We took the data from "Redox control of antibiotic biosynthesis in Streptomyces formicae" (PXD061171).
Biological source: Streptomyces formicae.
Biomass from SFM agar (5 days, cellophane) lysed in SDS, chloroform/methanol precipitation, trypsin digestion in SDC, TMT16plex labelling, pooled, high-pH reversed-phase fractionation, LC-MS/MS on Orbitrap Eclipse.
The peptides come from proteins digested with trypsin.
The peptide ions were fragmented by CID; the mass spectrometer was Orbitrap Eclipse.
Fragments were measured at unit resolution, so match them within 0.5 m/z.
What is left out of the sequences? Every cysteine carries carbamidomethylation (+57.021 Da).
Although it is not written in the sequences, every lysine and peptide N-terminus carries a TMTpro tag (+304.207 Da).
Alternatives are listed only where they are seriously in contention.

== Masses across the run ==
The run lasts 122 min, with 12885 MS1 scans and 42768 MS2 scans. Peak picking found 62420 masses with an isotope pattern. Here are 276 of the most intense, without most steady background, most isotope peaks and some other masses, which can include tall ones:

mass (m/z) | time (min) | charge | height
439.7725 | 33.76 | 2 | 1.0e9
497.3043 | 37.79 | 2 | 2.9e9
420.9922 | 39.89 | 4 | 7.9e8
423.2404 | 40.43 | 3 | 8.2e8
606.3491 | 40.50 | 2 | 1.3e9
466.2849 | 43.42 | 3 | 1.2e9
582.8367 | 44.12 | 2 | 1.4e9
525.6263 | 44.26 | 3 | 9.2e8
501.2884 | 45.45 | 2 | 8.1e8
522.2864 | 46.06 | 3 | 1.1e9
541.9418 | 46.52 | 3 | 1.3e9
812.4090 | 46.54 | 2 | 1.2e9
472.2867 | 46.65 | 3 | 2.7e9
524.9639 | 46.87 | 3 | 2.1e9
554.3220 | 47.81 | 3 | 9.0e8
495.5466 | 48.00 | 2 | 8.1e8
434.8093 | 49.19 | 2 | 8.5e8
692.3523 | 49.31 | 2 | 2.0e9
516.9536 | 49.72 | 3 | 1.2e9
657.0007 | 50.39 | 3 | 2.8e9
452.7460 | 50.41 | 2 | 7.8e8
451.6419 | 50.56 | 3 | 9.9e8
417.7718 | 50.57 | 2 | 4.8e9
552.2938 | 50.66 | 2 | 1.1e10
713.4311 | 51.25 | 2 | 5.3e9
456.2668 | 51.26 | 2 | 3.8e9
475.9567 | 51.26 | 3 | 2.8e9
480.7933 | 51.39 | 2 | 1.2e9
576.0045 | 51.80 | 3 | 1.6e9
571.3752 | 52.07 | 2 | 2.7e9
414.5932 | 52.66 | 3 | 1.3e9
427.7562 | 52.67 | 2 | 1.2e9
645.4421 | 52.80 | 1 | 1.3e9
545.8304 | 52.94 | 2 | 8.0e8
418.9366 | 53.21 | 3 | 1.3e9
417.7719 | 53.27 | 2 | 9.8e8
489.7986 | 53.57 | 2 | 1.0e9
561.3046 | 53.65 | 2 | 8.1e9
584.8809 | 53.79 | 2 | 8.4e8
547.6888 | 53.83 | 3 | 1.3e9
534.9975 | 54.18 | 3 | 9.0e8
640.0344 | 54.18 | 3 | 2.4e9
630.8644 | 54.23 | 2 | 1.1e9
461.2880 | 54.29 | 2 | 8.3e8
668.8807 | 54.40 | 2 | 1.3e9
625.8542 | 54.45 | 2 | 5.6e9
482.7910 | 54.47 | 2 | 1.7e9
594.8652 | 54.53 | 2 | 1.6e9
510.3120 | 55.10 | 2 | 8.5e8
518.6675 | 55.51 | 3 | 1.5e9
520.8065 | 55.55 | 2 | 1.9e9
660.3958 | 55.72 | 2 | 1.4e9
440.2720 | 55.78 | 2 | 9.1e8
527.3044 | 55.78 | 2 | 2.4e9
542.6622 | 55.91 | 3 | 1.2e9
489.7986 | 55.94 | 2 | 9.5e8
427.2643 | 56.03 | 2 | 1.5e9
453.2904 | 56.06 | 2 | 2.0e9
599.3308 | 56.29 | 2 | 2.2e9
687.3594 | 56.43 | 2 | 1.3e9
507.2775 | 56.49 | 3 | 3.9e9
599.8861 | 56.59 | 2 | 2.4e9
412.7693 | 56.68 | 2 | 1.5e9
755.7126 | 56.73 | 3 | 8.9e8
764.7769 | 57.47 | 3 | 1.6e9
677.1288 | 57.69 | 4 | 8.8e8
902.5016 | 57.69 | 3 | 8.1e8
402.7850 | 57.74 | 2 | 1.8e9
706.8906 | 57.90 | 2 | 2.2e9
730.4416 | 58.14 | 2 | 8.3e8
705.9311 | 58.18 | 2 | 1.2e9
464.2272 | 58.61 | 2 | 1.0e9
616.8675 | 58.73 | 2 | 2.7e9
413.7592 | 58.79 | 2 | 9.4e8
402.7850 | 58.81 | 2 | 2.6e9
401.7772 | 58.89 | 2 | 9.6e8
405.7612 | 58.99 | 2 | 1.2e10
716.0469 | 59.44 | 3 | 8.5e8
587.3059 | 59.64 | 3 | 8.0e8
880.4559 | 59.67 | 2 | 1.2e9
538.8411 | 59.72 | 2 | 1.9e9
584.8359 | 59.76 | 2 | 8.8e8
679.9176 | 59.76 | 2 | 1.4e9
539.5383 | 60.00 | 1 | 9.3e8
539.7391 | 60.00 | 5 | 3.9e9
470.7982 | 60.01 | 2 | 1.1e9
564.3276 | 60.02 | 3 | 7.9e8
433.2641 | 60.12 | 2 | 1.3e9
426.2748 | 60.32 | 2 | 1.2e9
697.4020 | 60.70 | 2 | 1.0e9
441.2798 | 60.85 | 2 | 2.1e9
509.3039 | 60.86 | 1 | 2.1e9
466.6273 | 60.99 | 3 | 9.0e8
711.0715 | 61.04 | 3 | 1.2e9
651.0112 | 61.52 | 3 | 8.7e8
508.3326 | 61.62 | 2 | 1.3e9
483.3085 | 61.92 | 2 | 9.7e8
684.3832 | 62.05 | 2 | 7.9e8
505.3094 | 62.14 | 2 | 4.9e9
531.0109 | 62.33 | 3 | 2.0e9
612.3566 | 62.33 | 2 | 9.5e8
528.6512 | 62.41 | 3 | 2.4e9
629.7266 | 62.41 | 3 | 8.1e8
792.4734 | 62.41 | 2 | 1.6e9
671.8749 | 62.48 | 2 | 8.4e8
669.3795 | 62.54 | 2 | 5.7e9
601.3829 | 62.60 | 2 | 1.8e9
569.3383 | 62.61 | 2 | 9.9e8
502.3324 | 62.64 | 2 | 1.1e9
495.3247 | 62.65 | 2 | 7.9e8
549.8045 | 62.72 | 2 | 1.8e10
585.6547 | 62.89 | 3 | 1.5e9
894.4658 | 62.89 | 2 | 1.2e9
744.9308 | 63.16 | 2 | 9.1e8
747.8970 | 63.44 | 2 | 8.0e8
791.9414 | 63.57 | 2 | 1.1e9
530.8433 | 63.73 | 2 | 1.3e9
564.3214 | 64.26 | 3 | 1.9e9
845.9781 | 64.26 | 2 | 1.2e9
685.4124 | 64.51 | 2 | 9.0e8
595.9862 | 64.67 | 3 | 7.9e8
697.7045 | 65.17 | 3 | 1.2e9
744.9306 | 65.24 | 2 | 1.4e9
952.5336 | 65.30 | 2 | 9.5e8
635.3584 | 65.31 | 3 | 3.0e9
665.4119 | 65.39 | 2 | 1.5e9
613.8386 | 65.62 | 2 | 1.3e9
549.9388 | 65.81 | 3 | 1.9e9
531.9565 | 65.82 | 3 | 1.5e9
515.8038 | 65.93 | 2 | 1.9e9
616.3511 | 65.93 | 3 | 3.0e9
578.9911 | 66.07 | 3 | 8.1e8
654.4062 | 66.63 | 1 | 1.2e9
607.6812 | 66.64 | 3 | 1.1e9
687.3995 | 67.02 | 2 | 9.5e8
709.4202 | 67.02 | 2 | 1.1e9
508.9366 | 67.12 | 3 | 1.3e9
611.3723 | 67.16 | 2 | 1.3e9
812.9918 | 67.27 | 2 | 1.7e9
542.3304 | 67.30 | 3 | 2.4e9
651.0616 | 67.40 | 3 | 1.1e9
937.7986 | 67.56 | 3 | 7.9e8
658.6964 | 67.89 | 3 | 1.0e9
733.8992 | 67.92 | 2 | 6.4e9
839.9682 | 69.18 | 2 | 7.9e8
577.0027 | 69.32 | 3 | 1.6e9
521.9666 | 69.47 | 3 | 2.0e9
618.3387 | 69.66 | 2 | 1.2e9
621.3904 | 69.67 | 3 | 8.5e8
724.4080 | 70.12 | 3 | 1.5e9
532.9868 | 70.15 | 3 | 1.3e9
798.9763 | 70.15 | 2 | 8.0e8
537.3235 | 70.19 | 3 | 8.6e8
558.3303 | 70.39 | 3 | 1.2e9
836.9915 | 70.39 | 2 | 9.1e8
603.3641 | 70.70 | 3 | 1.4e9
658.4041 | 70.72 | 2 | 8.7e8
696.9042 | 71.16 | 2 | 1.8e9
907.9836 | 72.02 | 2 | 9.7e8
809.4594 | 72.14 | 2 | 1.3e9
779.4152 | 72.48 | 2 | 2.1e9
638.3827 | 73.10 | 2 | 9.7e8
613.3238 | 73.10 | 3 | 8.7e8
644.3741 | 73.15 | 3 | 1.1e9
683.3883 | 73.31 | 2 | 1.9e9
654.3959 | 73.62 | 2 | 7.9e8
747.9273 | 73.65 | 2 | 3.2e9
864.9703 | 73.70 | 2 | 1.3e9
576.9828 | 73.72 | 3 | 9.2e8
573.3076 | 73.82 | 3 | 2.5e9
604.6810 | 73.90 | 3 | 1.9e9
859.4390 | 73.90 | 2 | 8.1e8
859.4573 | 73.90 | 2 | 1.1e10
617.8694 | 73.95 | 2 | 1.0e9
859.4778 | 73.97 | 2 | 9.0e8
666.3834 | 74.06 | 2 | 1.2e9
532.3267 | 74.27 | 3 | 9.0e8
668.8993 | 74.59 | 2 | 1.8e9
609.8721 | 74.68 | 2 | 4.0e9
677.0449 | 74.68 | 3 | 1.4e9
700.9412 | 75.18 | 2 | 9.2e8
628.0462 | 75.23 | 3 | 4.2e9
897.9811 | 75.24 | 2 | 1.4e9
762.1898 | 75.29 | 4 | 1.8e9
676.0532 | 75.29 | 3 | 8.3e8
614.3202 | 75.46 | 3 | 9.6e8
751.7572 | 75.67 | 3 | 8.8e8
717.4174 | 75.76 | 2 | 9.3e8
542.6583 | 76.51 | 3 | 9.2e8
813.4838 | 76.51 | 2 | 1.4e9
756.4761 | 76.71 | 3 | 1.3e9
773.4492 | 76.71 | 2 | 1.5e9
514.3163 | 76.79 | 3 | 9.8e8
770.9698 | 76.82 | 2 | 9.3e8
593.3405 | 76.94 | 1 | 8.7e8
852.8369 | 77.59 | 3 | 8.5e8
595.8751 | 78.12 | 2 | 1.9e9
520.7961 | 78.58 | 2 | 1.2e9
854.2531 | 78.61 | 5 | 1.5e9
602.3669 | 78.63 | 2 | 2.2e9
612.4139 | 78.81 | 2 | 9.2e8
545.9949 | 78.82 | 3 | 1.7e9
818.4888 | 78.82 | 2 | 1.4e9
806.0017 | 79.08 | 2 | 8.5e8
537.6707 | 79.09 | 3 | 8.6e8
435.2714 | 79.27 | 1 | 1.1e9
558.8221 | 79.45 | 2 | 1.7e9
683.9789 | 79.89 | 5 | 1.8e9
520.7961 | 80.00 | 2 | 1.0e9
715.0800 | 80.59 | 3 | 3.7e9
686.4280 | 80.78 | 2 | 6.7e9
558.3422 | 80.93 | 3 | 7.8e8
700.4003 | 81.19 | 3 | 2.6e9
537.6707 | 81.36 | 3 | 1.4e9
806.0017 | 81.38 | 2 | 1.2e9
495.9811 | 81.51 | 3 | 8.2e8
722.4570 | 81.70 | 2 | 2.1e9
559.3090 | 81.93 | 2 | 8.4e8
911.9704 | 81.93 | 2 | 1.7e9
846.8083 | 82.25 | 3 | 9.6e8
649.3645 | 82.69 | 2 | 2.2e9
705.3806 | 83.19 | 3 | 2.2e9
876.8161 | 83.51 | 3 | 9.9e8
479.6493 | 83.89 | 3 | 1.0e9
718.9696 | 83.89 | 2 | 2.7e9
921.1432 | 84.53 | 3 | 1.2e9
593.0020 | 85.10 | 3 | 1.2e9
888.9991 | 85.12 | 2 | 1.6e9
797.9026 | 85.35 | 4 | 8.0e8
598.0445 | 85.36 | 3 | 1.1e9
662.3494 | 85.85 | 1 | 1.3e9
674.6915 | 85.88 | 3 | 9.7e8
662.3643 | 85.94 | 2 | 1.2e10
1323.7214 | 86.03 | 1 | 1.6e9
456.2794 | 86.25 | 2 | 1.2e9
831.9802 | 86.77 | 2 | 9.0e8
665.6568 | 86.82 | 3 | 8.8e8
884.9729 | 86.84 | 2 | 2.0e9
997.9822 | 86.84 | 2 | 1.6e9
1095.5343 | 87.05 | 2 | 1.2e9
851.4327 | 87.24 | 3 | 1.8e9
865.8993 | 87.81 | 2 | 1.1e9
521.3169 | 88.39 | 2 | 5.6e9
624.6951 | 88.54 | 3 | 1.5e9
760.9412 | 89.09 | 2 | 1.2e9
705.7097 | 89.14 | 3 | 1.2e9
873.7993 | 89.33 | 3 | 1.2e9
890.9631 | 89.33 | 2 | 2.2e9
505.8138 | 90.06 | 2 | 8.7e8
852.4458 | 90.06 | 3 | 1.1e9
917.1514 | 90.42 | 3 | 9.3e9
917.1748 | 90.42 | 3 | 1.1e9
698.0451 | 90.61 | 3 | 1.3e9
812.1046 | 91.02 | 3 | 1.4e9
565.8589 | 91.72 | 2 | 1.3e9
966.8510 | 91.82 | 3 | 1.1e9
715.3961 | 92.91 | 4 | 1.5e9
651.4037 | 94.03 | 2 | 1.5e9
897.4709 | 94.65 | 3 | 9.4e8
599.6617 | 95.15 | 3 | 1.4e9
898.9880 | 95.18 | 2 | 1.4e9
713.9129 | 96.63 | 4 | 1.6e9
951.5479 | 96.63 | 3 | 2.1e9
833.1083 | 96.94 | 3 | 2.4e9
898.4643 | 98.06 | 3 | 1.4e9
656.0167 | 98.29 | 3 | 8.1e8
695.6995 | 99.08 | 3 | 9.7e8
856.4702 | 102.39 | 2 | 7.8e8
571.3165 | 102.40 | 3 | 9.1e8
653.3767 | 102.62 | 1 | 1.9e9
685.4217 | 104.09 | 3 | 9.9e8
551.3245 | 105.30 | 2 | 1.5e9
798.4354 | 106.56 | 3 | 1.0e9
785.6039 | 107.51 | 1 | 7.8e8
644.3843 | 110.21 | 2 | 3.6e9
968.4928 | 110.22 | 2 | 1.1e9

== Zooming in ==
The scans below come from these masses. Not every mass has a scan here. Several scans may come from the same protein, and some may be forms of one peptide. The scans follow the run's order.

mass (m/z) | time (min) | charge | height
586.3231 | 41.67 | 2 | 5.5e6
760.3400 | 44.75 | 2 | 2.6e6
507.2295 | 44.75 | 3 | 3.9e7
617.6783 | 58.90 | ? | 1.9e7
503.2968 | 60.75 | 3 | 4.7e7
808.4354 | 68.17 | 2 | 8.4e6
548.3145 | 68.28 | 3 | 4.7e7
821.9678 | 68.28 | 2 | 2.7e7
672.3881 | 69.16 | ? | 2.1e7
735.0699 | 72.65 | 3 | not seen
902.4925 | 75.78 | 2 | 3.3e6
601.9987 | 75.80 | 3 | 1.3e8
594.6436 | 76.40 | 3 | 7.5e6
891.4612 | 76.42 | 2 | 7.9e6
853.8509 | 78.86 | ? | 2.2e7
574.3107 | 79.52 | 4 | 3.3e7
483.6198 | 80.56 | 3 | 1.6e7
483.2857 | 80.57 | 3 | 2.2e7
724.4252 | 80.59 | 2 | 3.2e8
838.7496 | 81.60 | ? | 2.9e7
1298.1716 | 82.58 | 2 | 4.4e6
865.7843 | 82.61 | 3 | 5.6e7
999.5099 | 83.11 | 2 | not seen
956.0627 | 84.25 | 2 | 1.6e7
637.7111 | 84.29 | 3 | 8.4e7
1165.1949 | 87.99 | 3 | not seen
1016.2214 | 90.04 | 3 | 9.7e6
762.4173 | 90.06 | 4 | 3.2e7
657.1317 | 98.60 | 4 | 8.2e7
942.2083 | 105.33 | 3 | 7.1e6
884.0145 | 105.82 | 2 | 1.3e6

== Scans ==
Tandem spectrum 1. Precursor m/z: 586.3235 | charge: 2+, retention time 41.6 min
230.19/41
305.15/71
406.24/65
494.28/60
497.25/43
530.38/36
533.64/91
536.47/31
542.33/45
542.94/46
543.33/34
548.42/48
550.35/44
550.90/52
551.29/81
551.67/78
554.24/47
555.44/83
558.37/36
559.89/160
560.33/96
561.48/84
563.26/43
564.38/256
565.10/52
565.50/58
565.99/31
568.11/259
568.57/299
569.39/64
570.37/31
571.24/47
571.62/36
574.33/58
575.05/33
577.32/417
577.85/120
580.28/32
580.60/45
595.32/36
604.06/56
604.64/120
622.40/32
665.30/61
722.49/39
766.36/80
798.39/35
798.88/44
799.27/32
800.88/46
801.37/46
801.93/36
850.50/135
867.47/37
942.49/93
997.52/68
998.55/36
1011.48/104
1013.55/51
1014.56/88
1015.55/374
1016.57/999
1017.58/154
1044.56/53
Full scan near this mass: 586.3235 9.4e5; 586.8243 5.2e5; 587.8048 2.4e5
Marked peaks: [(406.24, "b1"), (564.38, "b3"), (577.32, "parent-H2O++"), (665.30, "b4"), (722.49, "b5"), (766.36, "y7"), (850.50, "b6"), (997.52, "b7"), (998.55, "b7 isotope")]
Likeliest peptide: TSATGQFR
Reliability: 0.98

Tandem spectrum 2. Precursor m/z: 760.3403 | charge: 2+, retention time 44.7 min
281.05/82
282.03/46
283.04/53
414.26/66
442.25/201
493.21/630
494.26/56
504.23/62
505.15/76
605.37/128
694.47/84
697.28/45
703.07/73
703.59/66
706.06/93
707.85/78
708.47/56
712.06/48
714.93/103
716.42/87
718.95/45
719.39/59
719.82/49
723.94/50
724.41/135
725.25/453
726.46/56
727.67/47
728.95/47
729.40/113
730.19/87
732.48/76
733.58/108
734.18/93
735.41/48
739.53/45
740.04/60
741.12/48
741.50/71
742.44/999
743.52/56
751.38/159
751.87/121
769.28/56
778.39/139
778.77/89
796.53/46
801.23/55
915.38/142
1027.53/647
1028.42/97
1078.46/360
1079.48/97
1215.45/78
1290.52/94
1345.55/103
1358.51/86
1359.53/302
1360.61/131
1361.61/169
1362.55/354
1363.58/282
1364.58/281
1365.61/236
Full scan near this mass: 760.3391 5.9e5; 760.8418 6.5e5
Marked peaks: [(414.26, "a1"), (442.25, "b1"), (493.21, "y4"), (494.26, "y4 isotope"), (605.37, "b2"), (724.41, "a3"), (751.38, "parent-H2O++"), (915.38, "y7"), (1027.53, "b5"), (1028.42, "b5 isotope"), (1078.46, "y8"), (1079.48, "y8 isotope"), (1345.55, "b8")]
Likeliest peptide: HYFCDSCAR
Reliability: 0.99

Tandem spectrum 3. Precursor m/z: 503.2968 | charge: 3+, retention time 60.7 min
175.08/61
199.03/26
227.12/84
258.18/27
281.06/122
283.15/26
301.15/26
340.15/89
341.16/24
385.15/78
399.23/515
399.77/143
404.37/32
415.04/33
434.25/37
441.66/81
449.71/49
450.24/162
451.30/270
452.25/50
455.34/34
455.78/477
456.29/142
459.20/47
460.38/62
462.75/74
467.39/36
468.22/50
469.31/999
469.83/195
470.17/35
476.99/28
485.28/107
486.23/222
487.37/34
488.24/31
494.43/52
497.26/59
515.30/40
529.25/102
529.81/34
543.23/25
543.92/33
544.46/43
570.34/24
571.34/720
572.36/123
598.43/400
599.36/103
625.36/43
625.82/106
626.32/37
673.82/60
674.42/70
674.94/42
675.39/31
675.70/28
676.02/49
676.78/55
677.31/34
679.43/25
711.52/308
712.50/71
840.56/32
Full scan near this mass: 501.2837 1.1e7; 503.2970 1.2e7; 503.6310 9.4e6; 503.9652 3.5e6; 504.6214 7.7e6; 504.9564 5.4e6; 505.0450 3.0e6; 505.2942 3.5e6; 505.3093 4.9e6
Marked peaks: [(399.23, "b4++"), (434.25, "b1"), (451.30, "y1"), (452.25, "y1 isotope"), (455.78, "b5++"), (469.31, "y5++"), (571.34, "b2"), (572.36, "b2 isotope"), (598.43, "y2"), (599.36, "y2 isotope"), (711.52, "y3"), (712.50, "y3 isotope"), (840.56, "y4")]
Likeliest peptide: EHPELFK
Reliability: 0.99

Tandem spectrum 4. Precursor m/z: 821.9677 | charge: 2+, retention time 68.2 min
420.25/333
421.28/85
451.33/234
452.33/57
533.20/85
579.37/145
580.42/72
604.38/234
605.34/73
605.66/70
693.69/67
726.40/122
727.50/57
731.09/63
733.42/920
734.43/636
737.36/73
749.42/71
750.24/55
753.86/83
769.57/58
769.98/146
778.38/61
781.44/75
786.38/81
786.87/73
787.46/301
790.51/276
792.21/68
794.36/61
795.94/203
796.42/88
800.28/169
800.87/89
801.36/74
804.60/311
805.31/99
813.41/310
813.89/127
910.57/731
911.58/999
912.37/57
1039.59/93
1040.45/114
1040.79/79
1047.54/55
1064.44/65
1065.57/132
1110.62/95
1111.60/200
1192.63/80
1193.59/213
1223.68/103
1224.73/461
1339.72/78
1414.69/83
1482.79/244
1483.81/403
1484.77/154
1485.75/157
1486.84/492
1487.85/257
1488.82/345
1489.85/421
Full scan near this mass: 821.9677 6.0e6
Marked peaks: [(420.25, "b1"), (421.28, "b1 isotope"), (451.33, "y1"), (452.33, "y1 isotope"), (533.20, "b2"), (579.37, "y3"), (580.42, "y3 isotope"), (604.38, "b3"), (605.34, "b3 isotope"), (726.40, "y4"), (727.50, "y4 isotope"), (733.42, "b4"), (796.42, "y5-NH3"), (910.57, "y6"), (1039.59, "y7"), (1047.54, "b7-NH3"), (1064.44, "b7"), (1110.62, "y8"), (1192.63, "b9"), (1223.68, "y9")]
Likeliest peptide: DLAEPSFGAK
Reliability: 0.99

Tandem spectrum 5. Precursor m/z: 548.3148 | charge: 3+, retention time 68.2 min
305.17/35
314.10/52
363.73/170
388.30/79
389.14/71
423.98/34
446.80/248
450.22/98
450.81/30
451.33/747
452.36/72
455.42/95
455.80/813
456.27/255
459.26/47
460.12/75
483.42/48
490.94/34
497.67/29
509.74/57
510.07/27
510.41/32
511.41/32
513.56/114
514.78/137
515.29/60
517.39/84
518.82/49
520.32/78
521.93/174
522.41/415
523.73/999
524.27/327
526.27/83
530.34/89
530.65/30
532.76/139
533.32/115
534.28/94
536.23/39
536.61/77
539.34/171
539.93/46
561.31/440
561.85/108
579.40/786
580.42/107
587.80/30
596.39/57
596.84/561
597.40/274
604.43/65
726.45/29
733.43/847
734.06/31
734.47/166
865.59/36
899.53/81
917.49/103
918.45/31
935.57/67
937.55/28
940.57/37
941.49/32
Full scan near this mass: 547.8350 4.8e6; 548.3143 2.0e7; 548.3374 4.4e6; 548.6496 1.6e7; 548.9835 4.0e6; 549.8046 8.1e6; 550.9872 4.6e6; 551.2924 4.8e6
Same neutral mass as scan 4, at another charge and at about the same time. Shared peaks include scan 4's b2, b3, b4, y1, y3 and y4.
Marked peaks: [(363.73, "y4++"), (446.80, "y6-H2O++"), (450.22, "b6-H2O++"), (451.33, "y1"), (452.36, "y1 isotope"), (455.80, "y6++"), (459.26, "b6++"), (515.29, "b2-H2O"), (520.32, "y7++"), (522.41, "y2"), (523.73, "b7-H2O++"), (532.76, "b7++"), (533.32, "b2"), (561.31, "b8++"), (579.40, "y3"), (580.42, "y3 isotope"), (596.84, "b9++"), (604.43, "b3"), (726.45, "y4"), (733.43, "b4"), (899.53, "b6-H2O"), (917.49, "b6"), (918.45, "b6 isotope")]
Likeliest peptide: DLAEPSFGAK
Reliability: 0.99

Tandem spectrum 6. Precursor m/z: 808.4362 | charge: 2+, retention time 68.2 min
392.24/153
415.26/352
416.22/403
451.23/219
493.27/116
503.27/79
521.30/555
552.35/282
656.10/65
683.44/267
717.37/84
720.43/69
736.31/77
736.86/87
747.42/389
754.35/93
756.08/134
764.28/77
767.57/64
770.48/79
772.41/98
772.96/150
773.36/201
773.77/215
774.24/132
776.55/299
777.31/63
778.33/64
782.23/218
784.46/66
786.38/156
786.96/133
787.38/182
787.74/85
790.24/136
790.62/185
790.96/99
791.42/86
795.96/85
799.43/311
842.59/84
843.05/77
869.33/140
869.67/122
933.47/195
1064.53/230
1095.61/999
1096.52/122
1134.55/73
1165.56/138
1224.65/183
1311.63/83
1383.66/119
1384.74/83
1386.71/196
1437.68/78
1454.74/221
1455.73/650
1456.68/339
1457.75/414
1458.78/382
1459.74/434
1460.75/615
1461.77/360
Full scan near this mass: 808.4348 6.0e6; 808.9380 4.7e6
Marked peaks: [(392.24, "b1"), (451.23, "y1"), (493.27, "a2"), (503.27, "b2-H2O"), (521.30, "b2"), (552.35, "y2"), (683.44, "y3"), (747.42, "b4"), (799.43, "parent-H2O++"), (933.47, "b5"), (1064.53, "b6"), (1095.61, "y6"), (1096.52, "y6 isotope"), (1165.56, "b7"), (1224.65, "y7")]
Likeliest peptide: SEPEWMTK
Reliability: 0.99

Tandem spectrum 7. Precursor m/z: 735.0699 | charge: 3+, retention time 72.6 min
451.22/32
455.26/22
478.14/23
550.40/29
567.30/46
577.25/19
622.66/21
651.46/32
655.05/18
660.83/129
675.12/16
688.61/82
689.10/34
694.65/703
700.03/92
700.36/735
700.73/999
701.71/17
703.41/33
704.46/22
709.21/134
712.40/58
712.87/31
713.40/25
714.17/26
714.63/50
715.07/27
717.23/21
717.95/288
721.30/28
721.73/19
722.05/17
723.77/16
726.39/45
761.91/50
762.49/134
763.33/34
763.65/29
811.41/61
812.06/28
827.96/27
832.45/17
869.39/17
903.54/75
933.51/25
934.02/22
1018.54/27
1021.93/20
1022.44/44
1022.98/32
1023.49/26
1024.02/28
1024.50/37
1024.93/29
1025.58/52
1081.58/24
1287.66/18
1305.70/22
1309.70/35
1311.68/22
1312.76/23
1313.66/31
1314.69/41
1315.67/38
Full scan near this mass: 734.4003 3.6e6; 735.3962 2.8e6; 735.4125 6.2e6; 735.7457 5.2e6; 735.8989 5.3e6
Marked peaks: [(451.22, "y1"), (550.40, "y2"), (703.41, "b4"), (762.49, "y4"), (763.33, "y4 isotope"), (832.45, "b5"), (1018.54, "b6")]
Likeliest peptide: ALVDEWNATHPDVK
Reliability: 0.90

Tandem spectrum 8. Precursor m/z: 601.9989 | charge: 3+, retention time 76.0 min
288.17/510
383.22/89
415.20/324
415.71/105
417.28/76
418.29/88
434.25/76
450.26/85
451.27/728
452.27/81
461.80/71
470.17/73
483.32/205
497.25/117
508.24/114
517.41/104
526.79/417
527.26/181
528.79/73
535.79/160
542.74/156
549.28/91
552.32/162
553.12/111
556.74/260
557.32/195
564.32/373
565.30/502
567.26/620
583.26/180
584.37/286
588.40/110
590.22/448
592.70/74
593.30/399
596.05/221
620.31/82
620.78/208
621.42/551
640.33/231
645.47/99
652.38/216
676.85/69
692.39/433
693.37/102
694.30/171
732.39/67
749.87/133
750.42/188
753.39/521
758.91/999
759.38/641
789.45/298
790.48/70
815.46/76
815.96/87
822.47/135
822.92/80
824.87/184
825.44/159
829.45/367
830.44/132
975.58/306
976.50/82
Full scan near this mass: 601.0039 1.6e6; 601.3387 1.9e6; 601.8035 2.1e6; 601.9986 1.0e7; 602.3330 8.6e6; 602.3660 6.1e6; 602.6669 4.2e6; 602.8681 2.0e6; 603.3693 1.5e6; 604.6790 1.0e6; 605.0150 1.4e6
Marked peaks: [(288.17, "y2"), (415.20, "y6++"), (417.28, "y3"), (418.29, "b1"), (508.24, "y7++"), (517.41, "b2"), (556.74, "b8++"), (564.32, "y4"), (588.40, "b3"), (596.05, "parent-H2O+++"), (620.78, "b9++"), (645.47, "b4"), (692.39, "y5"), (693.37, "y5 isotope"), (694.30, "b10++ or y12++"), (732.39, "b5"), (749.87, "b11-H2O++"), (758.91, "b11++"), (789.45, "b6"), (790.48, "b6 isotope"), (815.46, "b12++"), (829.45, "y6"), (830.44, "y6 isotope"), (975.58, "b7"), (976.50, "b7 isotope")]
Likeliest peptide: IVAGSGWHQFELR
Reliability: 0.99

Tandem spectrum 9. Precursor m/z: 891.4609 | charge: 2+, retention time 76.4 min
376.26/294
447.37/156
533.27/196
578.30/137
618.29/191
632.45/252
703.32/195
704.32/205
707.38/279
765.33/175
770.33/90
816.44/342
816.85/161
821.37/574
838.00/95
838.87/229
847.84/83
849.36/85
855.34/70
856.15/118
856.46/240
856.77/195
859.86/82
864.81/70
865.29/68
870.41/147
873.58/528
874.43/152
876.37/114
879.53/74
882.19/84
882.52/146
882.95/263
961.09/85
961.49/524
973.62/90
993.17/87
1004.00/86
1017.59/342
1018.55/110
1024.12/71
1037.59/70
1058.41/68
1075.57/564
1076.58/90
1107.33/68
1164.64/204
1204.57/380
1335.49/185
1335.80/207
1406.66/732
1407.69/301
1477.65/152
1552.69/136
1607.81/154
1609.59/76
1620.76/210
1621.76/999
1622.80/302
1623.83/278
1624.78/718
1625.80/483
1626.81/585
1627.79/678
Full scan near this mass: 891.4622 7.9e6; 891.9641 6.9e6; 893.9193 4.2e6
Marked peaks: [(376.26, "b1"), (447.37, "b2"), (578.30, "b3"), (618.29, "y5"), (707.38, "b4"), (765.33, "y6"), (821.37, "b5"), (882.52, "parent-H2O++"), (961.49, "y8"), (1017.59, "b7"), (1018.55, "b7 isotope"), (1058.41, "y9-NH3"), (1075.57, "y9"), (1076.58, "y9 isotope"), (1164.64, "b8"), (1204.57, "y10"), (1406.66, "y12"), (1607.81, "b12")]
Likeliest peptide: AAMENPVFNEISR
Reliability: 0.99

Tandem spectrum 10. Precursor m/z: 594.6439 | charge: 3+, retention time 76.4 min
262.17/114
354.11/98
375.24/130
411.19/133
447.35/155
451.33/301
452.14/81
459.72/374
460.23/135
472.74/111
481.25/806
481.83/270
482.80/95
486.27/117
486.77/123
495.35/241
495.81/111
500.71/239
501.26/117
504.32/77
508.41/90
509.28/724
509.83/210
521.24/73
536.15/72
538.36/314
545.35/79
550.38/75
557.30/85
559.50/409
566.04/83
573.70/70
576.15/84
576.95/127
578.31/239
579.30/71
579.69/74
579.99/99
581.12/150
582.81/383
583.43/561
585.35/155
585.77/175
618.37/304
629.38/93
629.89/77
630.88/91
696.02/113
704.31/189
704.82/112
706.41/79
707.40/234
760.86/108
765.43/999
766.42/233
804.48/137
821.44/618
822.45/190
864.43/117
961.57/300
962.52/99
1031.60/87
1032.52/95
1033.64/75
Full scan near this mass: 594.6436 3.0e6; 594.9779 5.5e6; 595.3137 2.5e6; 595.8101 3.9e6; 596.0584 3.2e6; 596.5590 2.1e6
The same neutral mass as scan 9, in a different charge state and at about the same time. Shared peaks include that scan's b2, b3, b4, b5, y5, y6 and y8.
Marked peaks: [(262.17, "y2"), (375.24, "y3"), (447.35, "b2"), (459.72, "b6++"), (481.25, "y8++"), (486.27, "y4-H2O"), (504.32, "y4"), (509.28, "b7++"), (538.36, "y9++"), (550.38, "a3"), (573.70, "b8-H2O++"), (578.31, "b3"), (579.30, "b3 isotope"), (582.81, "b8++"), (618.37, "y5"), (630.88, "b9-H2O++"), (704.31, "b10++ or y12++"), (707.40, "b4"), (760.86, "b11++"), (765.43, "y6"), (766.42, "y6 isotope"), (804.48, "b12++ or b5-NH3"), (821.44, "b5"), (822.45, "b5 isotope"), (864.43, "y7"), (961.57, "y8"), (962.52, "y8 isotope")]
Likeliest peptide: AAMENPVFNEISR
Reliability: 0.99

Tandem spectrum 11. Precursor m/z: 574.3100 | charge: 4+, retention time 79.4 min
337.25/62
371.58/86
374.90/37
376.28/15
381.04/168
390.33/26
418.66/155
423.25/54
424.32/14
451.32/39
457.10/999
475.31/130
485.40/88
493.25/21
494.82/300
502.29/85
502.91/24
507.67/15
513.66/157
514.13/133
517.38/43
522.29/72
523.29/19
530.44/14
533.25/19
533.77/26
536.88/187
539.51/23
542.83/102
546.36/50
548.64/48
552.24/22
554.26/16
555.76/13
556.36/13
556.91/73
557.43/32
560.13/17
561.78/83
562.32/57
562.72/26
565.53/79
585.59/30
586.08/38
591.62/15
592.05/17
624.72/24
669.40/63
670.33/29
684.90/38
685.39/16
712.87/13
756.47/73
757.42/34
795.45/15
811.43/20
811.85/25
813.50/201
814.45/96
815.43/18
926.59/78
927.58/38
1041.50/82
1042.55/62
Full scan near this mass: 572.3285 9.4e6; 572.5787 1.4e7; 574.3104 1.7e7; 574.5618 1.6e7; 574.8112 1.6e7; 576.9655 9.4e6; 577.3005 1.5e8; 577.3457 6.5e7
Marked peaks: [(337.25, "b3++"), (418.66, "b9+++"), (423.25, "y3"), (424.32, "y3 isotope"), (457.10, "b10+++"), (494.82, "b11+++"), (502.29, "b7++"), (513.66, "b12+++"), (542.83, "b13+++"), (669.40, "y5"), (670.33, "y5 isotope"), (684.90, "b10++"), (756.47, "y6"), (757.42, "y6 isotope"), (813.50, "y7"), (814.45, "y7 isotope"), (926.59, "y8"), (1041.50, "y9"), (1042.55, "y9 isotope")]
Likeliest peptide: RPDGSVSHLDLGSFVFTR
Reliability: 0.99

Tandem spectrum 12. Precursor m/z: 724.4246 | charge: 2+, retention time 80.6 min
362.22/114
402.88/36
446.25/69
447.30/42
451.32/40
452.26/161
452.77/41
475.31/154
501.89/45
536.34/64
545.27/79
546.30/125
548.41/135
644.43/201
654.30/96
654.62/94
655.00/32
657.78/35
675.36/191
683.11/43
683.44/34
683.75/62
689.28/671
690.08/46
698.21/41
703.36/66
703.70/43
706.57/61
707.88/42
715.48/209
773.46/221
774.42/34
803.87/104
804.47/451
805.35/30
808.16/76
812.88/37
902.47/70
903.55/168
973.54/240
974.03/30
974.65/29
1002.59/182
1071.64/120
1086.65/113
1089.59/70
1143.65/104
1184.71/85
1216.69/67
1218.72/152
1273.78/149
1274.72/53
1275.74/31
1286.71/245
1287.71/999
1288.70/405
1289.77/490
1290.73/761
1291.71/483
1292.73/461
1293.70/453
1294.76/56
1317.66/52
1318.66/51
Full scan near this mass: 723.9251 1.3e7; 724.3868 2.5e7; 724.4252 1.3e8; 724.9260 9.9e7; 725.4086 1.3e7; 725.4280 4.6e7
Marked peaks: [(362.22, "b1"), (446.25, "y4"), (475.31, "b2"), (545.27, "y5"), (546.30, "b3"), (644.43, "y6"), (675.36, "b4"), (715.48, "parent-H2O++"), (773.46, "y7"), (774.42, "y7 isotope"), (804.47, "b5"), (805.35, "b5 isotope"), (902.47, "y8"), (903.55, "b6"), (973.54, "y9"), (1002.59, "b7"), (1071.64, "b8-H2O"), (1086.65, "y10"), (1089.59, "b8"), (1184.71, "b9-H2O"), (1273.78, "b10"), (1274.72, "b10 isotope")]
Likeliest peptide: GLAEEVVSIAR
Reliability: 0.99

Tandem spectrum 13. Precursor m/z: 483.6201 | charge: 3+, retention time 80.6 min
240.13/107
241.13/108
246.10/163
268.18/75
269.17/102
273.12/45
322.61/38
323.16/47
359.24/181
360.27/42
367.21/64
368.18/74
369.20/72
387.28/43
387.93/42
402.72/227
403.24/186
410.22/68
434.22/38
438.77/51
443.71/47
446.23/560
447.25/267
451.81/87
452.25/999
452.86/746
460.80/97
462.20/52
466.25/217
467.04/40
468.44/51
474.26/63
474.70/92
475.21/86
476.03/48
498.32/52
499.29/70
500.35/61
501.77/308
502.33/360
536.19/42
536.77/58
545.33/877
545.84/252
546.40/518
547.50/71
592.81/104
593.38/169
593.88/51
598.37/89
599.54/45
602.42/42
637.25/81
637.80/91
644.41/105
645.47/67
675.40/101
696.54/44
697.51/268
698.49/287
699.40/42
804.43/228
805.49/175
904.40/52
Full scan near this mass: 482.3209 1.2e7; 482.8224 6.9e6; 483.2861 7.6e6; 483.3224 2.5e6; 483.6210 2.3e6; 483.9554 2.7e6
Marked peaks: [(246.10, "y2"), (273.12, "y5++"), (322.61, "y6++"), (359.24, "y3"), (360.27, "y3 isotope"), (387.28, "y7++"), (402.72, "b5++"), (446.23, "y4"), (451.81, "y8++"), (475.21, "b2"), (501.77, "b7++"), (545.33, "y5 or b8++"), (592.81, "b9-H2O++"), (637.25, "b10++"), (644.41, "y6"), (675.40, "b4"), (804.43, "b5")]
Likeliest peptide: GLAEEVVSIAR picked at isotope +1
Reliability: 0.99

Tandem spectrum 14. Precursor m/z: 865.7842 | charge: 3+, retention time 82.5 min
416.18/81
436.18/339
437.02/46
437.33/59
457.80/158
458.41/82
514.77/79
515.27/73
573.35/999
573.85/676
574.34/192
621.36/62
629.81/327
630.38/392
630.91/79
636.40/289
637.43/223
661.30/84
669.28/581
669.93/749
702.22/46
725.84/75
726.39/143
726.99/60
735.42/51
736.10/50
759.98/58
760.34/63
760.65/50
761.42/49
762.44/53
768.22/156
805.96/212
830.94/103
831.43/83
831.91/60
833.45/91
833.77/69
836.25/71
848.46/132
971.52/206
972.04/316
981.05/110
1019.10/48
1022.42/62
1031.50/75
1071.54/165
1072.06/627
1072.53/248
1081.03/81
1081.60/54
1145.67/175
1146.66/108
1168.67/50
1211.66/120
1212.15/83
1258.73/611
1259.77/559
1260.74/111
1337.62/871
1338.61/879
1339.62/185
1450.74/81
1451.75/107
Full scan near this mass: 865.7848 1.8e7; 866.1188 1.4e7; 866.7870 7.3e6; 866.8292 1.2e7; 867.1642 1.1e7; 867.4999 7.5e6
Marked peaks: [(436.18, "y3"), (437.02, "y3 isotope"), (573.35, "b9++"), (629.81, "b10++"), (636.40, "y5"), (661.30, "b4"), (669.28, "y11++"), (725.84, "y12++"), (735.42, "y6"), (736.10, "b12++"), (760.34, "b5"), (831.43, "b6"), (971.52, "b16-H2O++"), (1031.50, "b17++"), (1071.54, "b18-H2O++"), (1145.67, "b9"), (1146.66, "b9 isotope"), (1258.73, "b10"), (1259.77, "b10 isotope"), (1337.62, "y11"), (1338.61, "y11 isotope"), (1450.74, "y12")]
Likeliest peptide: IEGGVATNVIPDECTVTVNFR
Reliability: 0.90

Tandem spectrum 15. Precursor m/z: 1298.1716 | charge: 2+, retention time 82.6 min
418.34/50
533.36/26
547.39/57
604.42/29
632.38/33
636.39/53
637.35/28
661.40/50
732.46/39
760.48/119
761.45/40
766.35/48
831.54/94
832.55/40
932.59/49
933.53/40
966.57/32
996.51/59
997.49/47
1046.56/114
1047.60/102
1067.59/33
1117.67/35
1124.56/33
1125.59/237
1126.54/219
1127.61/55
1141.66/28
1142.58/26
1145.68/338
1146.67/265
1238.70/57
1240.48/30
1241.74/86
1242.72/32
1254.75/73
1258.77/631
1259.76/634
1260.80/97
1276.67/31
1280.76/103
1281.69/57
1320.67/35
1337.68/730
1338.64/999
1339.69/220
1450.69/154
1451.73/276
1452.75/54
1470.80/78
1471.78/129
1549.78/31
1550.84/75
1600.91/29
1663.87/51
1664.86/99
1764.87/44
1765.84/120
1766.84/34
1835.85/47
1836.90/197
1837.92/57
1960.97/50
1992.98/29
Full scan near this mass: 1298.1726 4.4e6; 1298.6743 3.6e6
The same neutral mass as scan 14, at another charge and at about the same time. Recurring here: that scan's b4, b5, b6, b9, b10, y5, y11 and y12.
Marked peaks: [(418.34, "b1"), (547.39, "b2"), (604.42, "b3"), (636.39, "y5"), (637.35, "y5 isotope"), (661.40, "b4"), (732.46, "a5"), (760.48, "b5"), (761.45, "b5 isotope"), (831.54, "b6"), (932.59, "b7"), (996.51, "y8"), (997.49, "y8 isotope"), (1046.56, "b8"), (1117.67, "a9"), (1125.59, "y9"), (1145.68, "b9"), (1146.67, "b9 isotope"), (1240.48, "y10"), (1241.74, "b10-NH3"), (1242.72, "b10-NH3 isotope"), (1258.77, "b10"), (1320.67, "y11-NH3"), (1337.68, "y11"), (1450.69, "y12"), (1470.80, "b12"), (1549.78, "y13"), (1663.87, "y14"), (1764.87, "y15"), (1835.85, "y16")]
Likeliest peptide: IEGGVATNVIPDECTVTVNFR
Reliability: 0.99

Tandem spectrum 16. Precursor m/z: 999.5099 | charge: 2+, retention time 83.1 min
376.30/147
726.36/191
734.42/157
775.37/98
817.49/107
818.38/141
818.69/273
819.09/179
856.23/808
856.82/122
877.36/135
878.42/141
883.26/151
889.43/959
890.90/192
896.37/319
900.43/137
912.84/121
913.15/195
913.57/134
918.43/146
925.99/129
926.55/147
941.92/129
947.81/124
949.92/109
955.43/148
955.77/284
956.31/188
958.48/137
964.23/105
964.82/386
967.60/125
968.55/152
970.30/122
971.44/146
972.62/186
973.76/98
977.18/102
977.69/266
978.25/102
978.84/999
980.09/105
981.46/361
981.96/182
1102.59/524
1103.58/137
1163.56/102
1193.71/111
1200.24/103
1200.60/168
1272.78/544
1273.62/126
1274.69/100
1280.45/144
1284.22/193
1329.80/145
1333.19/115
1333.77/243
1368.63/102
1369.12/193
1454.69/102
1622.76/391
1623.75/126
Marked peaks: [(376.30, "b1"), (726.36, "y7"), (878.42, "y9-H2O"), (896.37, "y9"), (900.43, "b7-H2O"), (918.43, "b7"), (971.44, "b8-H2O"), (1102.59, "b9"), (1103.58, "b9 isotope"), (1272.78, "b11"), (1273.62, "b11 isotope"), (1329.80, "b12"), (1454.69, "y15"), (1622.76, "y17"), (1623.75, "y17 isotope")]
Likeliest peptide: APAGPGYAIGLGGYVDSE
Reliability: 0.70

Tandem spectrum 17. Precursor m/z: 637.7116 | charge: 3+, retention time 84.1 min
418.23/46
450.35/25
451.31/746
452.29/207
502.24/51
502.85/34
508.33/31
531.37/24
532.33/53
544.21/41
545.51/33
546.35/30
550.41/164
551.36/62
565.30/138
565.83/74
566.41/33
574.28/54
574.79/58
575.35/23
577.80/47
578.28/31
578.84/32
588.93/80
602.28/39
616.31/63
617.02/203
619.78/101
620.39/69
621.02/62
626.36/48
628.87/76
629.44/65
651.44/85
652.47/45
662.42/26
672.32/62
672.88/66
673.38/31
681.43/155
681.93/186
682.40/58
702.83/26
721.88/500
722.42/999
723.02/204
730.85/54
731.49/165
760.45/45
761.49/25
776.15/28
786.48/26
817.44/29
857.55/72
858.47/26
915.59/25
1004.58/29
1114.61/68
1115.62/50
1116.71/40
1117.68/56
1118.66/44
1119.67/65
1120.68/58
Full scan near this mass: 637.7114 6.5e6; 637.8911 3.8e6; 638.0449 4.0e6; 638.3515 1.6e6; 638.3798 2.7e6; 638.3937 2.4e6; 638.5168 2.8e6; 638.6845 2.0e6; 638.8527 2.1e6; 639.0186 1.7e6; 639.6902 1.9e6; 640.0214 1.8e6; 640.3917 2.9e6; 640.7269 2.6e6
Marked peaks: [(451.31, "y1"), (452.29, "y1 isotope"), (550.41, "y2"), (551.36, "y2 isotope"), (565.30, "b9-H2O++"), (617.02, "y9-H2O++"), (651.44, "y3"), (652.47, "y3 isotope"), (681.43, "b11++"), (721.88, "b12-H2O++"), (760.45, "b5"), (761.49, "b5 isotope"), (817.44, "b6")]
Likeliest peptide: DVAAVGWSGLTVK
Reliability: 0.95

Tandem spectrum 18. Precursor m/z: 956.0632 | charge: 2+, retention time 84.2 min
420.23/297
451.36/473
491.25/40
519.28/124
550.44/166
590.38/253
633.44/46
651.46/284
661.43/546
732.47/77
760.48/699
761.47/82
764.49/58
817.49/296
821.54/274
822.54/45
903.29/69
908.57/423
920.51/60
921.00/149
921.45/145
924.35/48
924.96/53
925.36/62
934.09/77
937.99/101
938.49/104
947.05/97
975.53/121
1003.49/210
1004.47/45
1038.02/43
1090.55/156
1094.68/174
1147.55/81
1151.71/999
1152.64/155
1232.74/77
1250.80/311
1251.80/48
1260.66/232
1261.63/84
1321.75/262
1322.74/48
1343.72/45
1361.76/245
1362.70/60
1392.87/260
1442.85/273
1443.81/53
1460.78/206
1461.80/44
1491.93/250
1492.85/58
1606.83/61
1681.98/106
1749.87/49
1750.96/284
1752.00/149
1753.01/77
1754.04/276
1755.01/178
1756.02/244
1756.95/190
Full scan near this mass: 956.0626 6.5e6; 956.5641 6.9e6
The same neutral mass as scan 17, at another charge and at about the same time. Recurring here: scan 17's b5, b6, y1, y2 and y3.
Marked peaks: [(420.23, "b1"), (451.36, "y1"), (491.25, "a2"), (519.28, "b2"), (550.44, "y2"), (590.38, "b3"), (651.46, "y3"), (661.43, "b4"), (732.47, "a5"), (760.48, "b5"), (761.47, "b5 isotope"), (764.49, "y4"), (817.49, "b6"), (821.54, "y5"), (822.54, "y5 isotope"), (908.57, "y6"), (947.05, "parent-H2O++"), (1003.49, "b7"), (1004.47, "b7 isotope"), (1090.55, "b8"), (1094.68, "y7"), (1147.55, "b9"), (1151.71, "y8"), (1152.64, "y8 isotope"), (1250.80, "y9"), (1251.80, "y9 isotope"), (1260.66, "b10"), (1261.63, "b10 isotope"), (1321.75, "y10"), (1322.74, "y10 isotope"), (1343.72, "b11-H2O"), (1361.76, "b11"), (1362.70, "b11 isotope"), (1392.87, "y11"), (1442.85, "b12-H2O"), (1460.78, "b12"), (1461.80, "b12 isotope"), (1491.93, "y12"), (1492.85, "y12 isotope")]
Likeliest peptide: DVAAVGWSGLTVK
Reliability: 0.99

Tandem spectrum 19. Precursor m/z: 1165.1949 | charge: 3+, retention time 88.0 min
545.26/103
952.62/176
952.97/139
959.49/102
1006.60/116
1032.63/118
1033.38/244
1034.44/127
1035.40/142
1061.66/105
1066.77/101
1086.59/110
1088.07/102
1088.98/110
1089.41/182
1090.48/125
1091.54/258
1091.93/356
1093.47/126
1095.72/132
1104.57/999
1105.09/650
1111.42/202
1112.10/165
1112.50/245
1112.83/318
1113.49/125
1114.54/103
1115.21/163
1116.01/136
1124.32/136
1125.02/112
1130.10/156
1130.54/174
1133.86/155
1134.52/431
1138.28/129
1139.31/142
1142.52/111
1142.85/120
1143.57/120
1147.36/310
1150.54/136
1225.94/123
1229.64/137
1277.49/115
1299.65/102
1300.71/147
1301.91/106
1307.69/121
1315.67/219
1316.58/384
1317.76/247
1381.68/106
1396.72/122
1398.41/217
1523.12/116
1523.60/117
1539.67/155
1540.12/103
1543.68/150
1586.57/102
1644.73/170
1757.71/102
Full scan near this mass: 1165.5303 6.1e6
Marked peaks: none
Likeliest peptide: unidentified

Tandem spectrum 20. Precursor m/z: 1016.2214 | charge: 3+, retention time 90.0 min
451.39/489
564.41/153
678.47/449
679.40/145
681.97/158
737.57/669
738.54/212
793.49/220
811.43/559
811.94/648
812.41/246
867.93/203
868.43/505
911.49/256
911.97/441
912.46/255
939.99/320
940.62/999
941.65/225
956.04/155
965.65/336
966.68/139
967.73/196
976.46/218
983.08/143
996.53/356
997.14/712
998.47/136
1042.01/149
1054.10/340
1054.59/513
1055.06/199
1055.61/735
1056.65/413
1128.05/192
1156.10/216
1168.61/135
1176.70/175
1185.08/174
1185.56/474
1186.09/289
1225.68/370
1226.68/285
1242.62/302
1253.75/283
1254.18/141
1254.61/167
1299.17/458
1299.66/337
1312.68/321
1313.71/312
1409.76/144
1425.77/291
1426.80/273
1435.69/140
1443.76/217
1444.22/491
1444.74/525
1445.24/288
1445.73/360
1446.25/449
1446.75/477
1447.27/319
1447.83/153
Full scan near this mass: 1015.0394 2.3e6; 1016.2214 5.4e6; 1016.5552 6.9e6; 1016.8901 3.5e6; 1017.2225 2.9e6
Marked peaks: [(451.39, "y1"), (564.41, "y2"), (678.47, "y3"), (679.40, "y3 isotope"), (681.97, "b6++"), (737.57, "b1"), (738.54, "b1 isotope"), (793.49, "y4"), (811.43, "b9++"), (868.43, "b10++"), (911.97, "b11++"), (939.99, "b12++"), (940.62, "y5"), (941.65, "y5 isotope"), (965.65, "b3"), (966.68, "b3 isotope"), (996.53, "b13++"), (1042.01, "y16++"), (1054.10, "b14++"), (1055.61, "y6"), (1056.65, "y6 isotope"), (1128.05, "b15++"), (1168.61, "y7"), (1176.70, "b5"), (1185.56, "b16++"), (1225.68, "y8"), (1226.68, "y8 isotope"), (1242.62, "b17++"), (1299.17, "b18++"), (1312.68, "y9"), (1313.71, "y9 isotope"), (1425.77, "y10"), (1426.80, "y10 isotope")]
Likeliest peptide: KPMPNWGSDLSGIDFDNIK
Reliability: 0.99

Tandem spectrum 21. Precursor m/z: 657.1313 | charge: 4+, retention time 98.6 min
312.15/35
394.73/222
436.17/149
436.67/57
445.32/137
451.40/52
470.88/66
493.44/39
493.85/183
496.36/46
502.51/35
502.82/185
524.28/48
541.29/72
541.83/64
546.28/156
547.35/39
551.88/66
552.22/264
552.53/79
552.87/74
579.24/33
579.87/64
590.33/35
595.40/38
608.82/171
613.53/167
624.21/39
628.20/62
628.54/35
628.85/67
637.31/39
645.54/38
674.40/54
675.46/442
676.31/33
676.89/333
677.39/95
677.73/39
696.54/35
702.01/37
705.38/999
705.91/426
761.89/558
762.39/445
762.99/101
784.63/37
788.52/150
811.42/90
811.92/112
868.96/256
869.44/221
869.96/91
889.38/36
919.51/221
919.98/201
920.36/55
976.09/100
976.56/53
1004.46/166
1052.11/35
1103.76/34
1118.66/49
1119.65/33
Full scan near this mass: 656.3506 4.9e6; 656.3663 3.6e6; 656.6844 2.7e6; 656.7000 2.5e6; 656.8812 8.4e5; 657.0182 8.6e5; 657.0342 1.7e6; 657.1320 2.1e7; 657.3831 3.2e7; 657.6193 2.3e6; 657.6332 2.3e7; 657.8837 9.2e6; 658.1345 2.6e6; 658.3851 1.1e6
Marked peaks: [(394.73, "b5++"), (445.32, "b6++"), (524.28, "y4"), (546.28, "b3"), (547.35, "b3 isotope"), (595.40, "y5"), (608.82, "b9++"), (613.53, "y17+++"), (628.54, "y11++"), (675.46, "b4"), (676.31, "b4 isotope"), (676.89, "y12++"), (705.38, "y13++"), (761.89, "y14++"), (788.52, "b5"), (811.42, "y15++"), (868.96, "y16++"), (889.38, "b6"), (919.51, "y17++"), (976.09, "y18++"), (1004.46, "b7"), (1103.76, "b8"), (1118.66, "y10"), (1119.65, "y10 isotope")]
Likeliest peptide: VAAELTDVLGPHPLLAEALHVR
Reliability: 0.99

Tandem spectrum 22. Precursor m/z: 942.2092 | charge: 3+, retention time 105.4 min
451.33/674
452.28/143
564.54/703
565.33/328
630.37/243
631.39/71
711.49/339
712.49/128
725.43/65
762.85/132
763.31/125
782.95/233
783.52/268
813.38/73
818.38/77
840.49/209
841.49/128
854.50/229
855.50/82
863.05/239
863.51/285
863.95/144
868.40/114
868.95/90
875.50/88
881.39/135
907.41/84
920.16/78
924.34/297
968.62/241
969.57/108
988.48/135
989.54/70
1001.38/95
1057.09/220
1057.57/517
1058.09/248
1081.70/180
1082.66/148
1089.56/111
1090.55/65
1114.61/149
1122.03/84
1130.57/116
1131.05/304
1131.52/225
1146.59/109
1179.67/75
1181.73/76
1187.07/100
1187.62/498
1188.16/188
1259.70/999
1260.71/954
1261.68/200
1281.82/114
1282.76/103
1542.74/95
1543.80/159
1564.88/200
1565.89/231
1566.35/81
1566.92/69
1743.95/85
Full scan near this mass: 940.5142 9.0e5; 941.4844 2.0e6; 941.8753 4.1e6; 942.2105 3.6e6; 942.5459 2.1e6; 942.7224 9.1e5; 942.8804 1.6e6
Marked peaks: none
Likeliest peptide: unassigned

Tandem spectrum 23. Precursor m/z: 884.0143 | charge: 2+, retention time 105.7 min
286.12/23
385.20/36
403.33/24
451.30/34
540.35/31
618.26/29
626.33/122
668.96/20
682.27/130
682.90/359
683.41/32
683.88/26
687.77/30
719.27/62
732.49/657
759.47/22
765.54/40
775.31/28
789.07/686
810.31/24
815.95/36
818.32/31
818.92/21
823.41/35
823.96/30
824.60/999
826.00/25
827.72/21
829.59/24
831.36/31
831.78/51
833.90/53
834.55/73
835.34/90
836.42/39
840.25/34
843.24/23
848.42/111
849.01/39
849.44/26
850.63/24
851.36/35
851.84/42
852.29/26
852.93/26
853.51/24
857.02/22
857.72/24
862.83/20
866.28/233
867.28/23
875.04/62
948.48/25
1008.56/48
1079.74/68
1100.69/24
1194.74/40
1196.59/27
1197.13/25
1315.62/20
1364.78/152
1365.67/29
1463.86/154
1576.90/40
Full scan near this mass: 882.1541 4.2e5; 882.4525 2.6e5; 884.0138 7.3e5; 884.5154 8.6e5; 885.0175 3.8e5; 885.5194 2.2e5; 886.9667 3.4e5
Marked peaks: [(286.12, "y3-H2O"), (385.20, "y4-H2O"), (403.33, "y4"), (759.47, "y8"), (765.54, "b4"), (875.04, "parent-H2O++"), (1008.56, "b7"), (1079.74, "b8"), (1194.74, "b9"), (1364.78, "b11"), (1365.67, "b11 isotope"), (1463.86, "b12"), (1576.90, "b13")]
Likeliest peptide: LFTVATAADGIVLAT
Reliability: 0.90

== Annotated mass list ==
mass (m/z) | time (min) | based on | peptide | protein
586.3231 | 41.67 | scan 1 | TSATGQFR | DUF1416 domain-containing protein (A0ABY3WTP0)
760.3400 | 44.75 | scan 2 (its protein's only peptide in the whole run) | HYFCDSCAR | Small CPxCG-related zinc finger protein (A0A291QEV1) (rests on one peptide)
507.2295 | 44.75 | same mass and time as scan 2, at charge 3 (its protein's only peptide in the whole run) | HYFCDSCAR | Small CPxCG-related zinc finger protein (A0A291QEV1) (rests on one peptide)
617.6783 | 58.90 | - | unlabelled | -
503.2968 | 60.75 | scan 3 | EHPELFK | Iron-sulfur cluster assembly protein SufB (A0A291Q605)
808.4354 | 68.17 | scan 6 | SEPEWMTK | Iron-sulfur cluster assembly protein SufB (A0A291Q605)
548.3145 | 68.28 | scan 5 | DLAEPSFGAK | serine-type D-Ala-D-Ala carboxypeptidase (A0A291QAI1)
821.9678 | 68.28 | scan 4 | DLAEPSFGAK | serine-type D-Ala-D-Ala carboxypeptidase (A0A291QAI1)
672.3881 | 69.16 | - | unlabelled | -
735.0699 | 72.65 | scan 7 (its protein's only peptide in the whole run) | ALVDEWNATHPDVK | Putative solute-binding transport protein (A0A291QII6) (rests on one peptide)
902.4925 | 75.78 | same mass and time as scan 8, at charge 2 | IVAGSGWHQFELR | LPXTG cell wall anchor domain-containing protein (A0A291QE93)
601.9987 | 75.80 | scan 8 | IVAGSGWHQFELR | LPXTG cell wall anchor domain-containing protein (A0A291QE93)
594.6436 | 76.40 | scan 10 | AAMENPVFNEISR | serine-type D-Ala-D-Ala carboxypeptidase (A0A291QAI1)
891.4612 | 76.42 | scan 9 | AAMENPVFNEISR | serine-type D-Ala-D-Ala carboxypeptidase (A0A291QAI1)
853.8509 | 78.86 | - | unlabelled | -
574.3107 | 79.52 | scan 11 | RPDGSVSHLDLGSFVFTR | Beta-lactamase (A0A291QC29)
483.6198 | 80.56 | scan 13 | GLAEEVVSIAR picked at isotope +1 | Putative secreted protein (A0A291Q3B4)
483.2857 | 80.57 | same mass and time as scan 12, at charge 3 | GLAEEVVSIAR | Putative secreted protein (A0A291Q3B4)
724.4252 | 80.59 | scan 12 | GLAEEVVSIAR | Putative secreted protein (A0A291Q3B4)
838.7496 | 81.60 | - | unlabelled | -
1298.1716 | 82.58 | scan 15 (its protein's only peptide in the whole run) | IEGGVATNVIPDECTVTVNFR | Succinyl-diaminopimelate desuccinylase (A0A291QFM9) (rests on one peptide)
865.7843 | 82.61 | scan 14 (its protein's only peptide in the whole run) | IEGGVATNVIPDECTVTVNFR | Succinyl-diaminopimelate desuccinylase (A0A291QFM9) (rests on one peptide)
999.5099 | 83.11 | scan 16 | APAGPGYAIGLGGYVDSE (uncertain) | LPXTG cell wall anchor domain-containing protein (A0A291QE93), if the peptide is right
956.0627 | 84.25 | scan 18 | DVAAVGWSGLTVK | serine-type D-Ala-D-Ala carboxypeptidase (A0A291QAI1)
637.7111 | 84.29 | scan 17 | DVAAVGWSGLTVK | serine-type D-Ala-D-Ala carboxypeptidase (A0A291QAI1)
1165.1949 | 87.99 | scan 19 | unlabelled | -
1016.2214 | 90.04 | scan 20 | KPMPNWGSDLSGIDFDNIK | Iron-sulfur cluster assembly protein SufB (A0A291Q605)
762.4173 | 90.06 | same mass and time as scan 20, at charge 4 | KPMPNWGSDLSGIDFDNIK | Iron-sulfur cluster assembly protein SufB (A0A291Q605)
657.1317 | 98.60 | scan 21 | VAAELTDVLGPHPLLAEALHVR | Putative secreted protein (A0A291Q3B4)
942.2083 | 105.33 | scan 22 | unlabelled | -
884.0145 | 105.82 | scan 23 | LFTVATAADGIVLAT | Putative secreted protein (A0A291Q3B4)

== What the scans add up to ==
- Scans 3, 6 and 20: 3 peptides of Iron-sulfur cluster assembly protein SufB (KY5_1846c, A0A291Q605). These scans cover residues 50-57, 69-87 and 161-167 of its 474 residues.
- Scans 4, 5, 9, 10, 17 and 18: 3 peptides of serine-type D-Ala-D-Ala carboxypeptidase (KY5_3489c, A0A291QAI1). These scans cover residues 791-803, 920-932 and 975-984 of its 989 residues.
- Scans 12, 13, 21 and 23: 3 peptides of Putative secreted protein (KY5_0969, A0A291Q3B4). These scans cover residues 39-49, 138-159 and 173-187 of its 300 residues.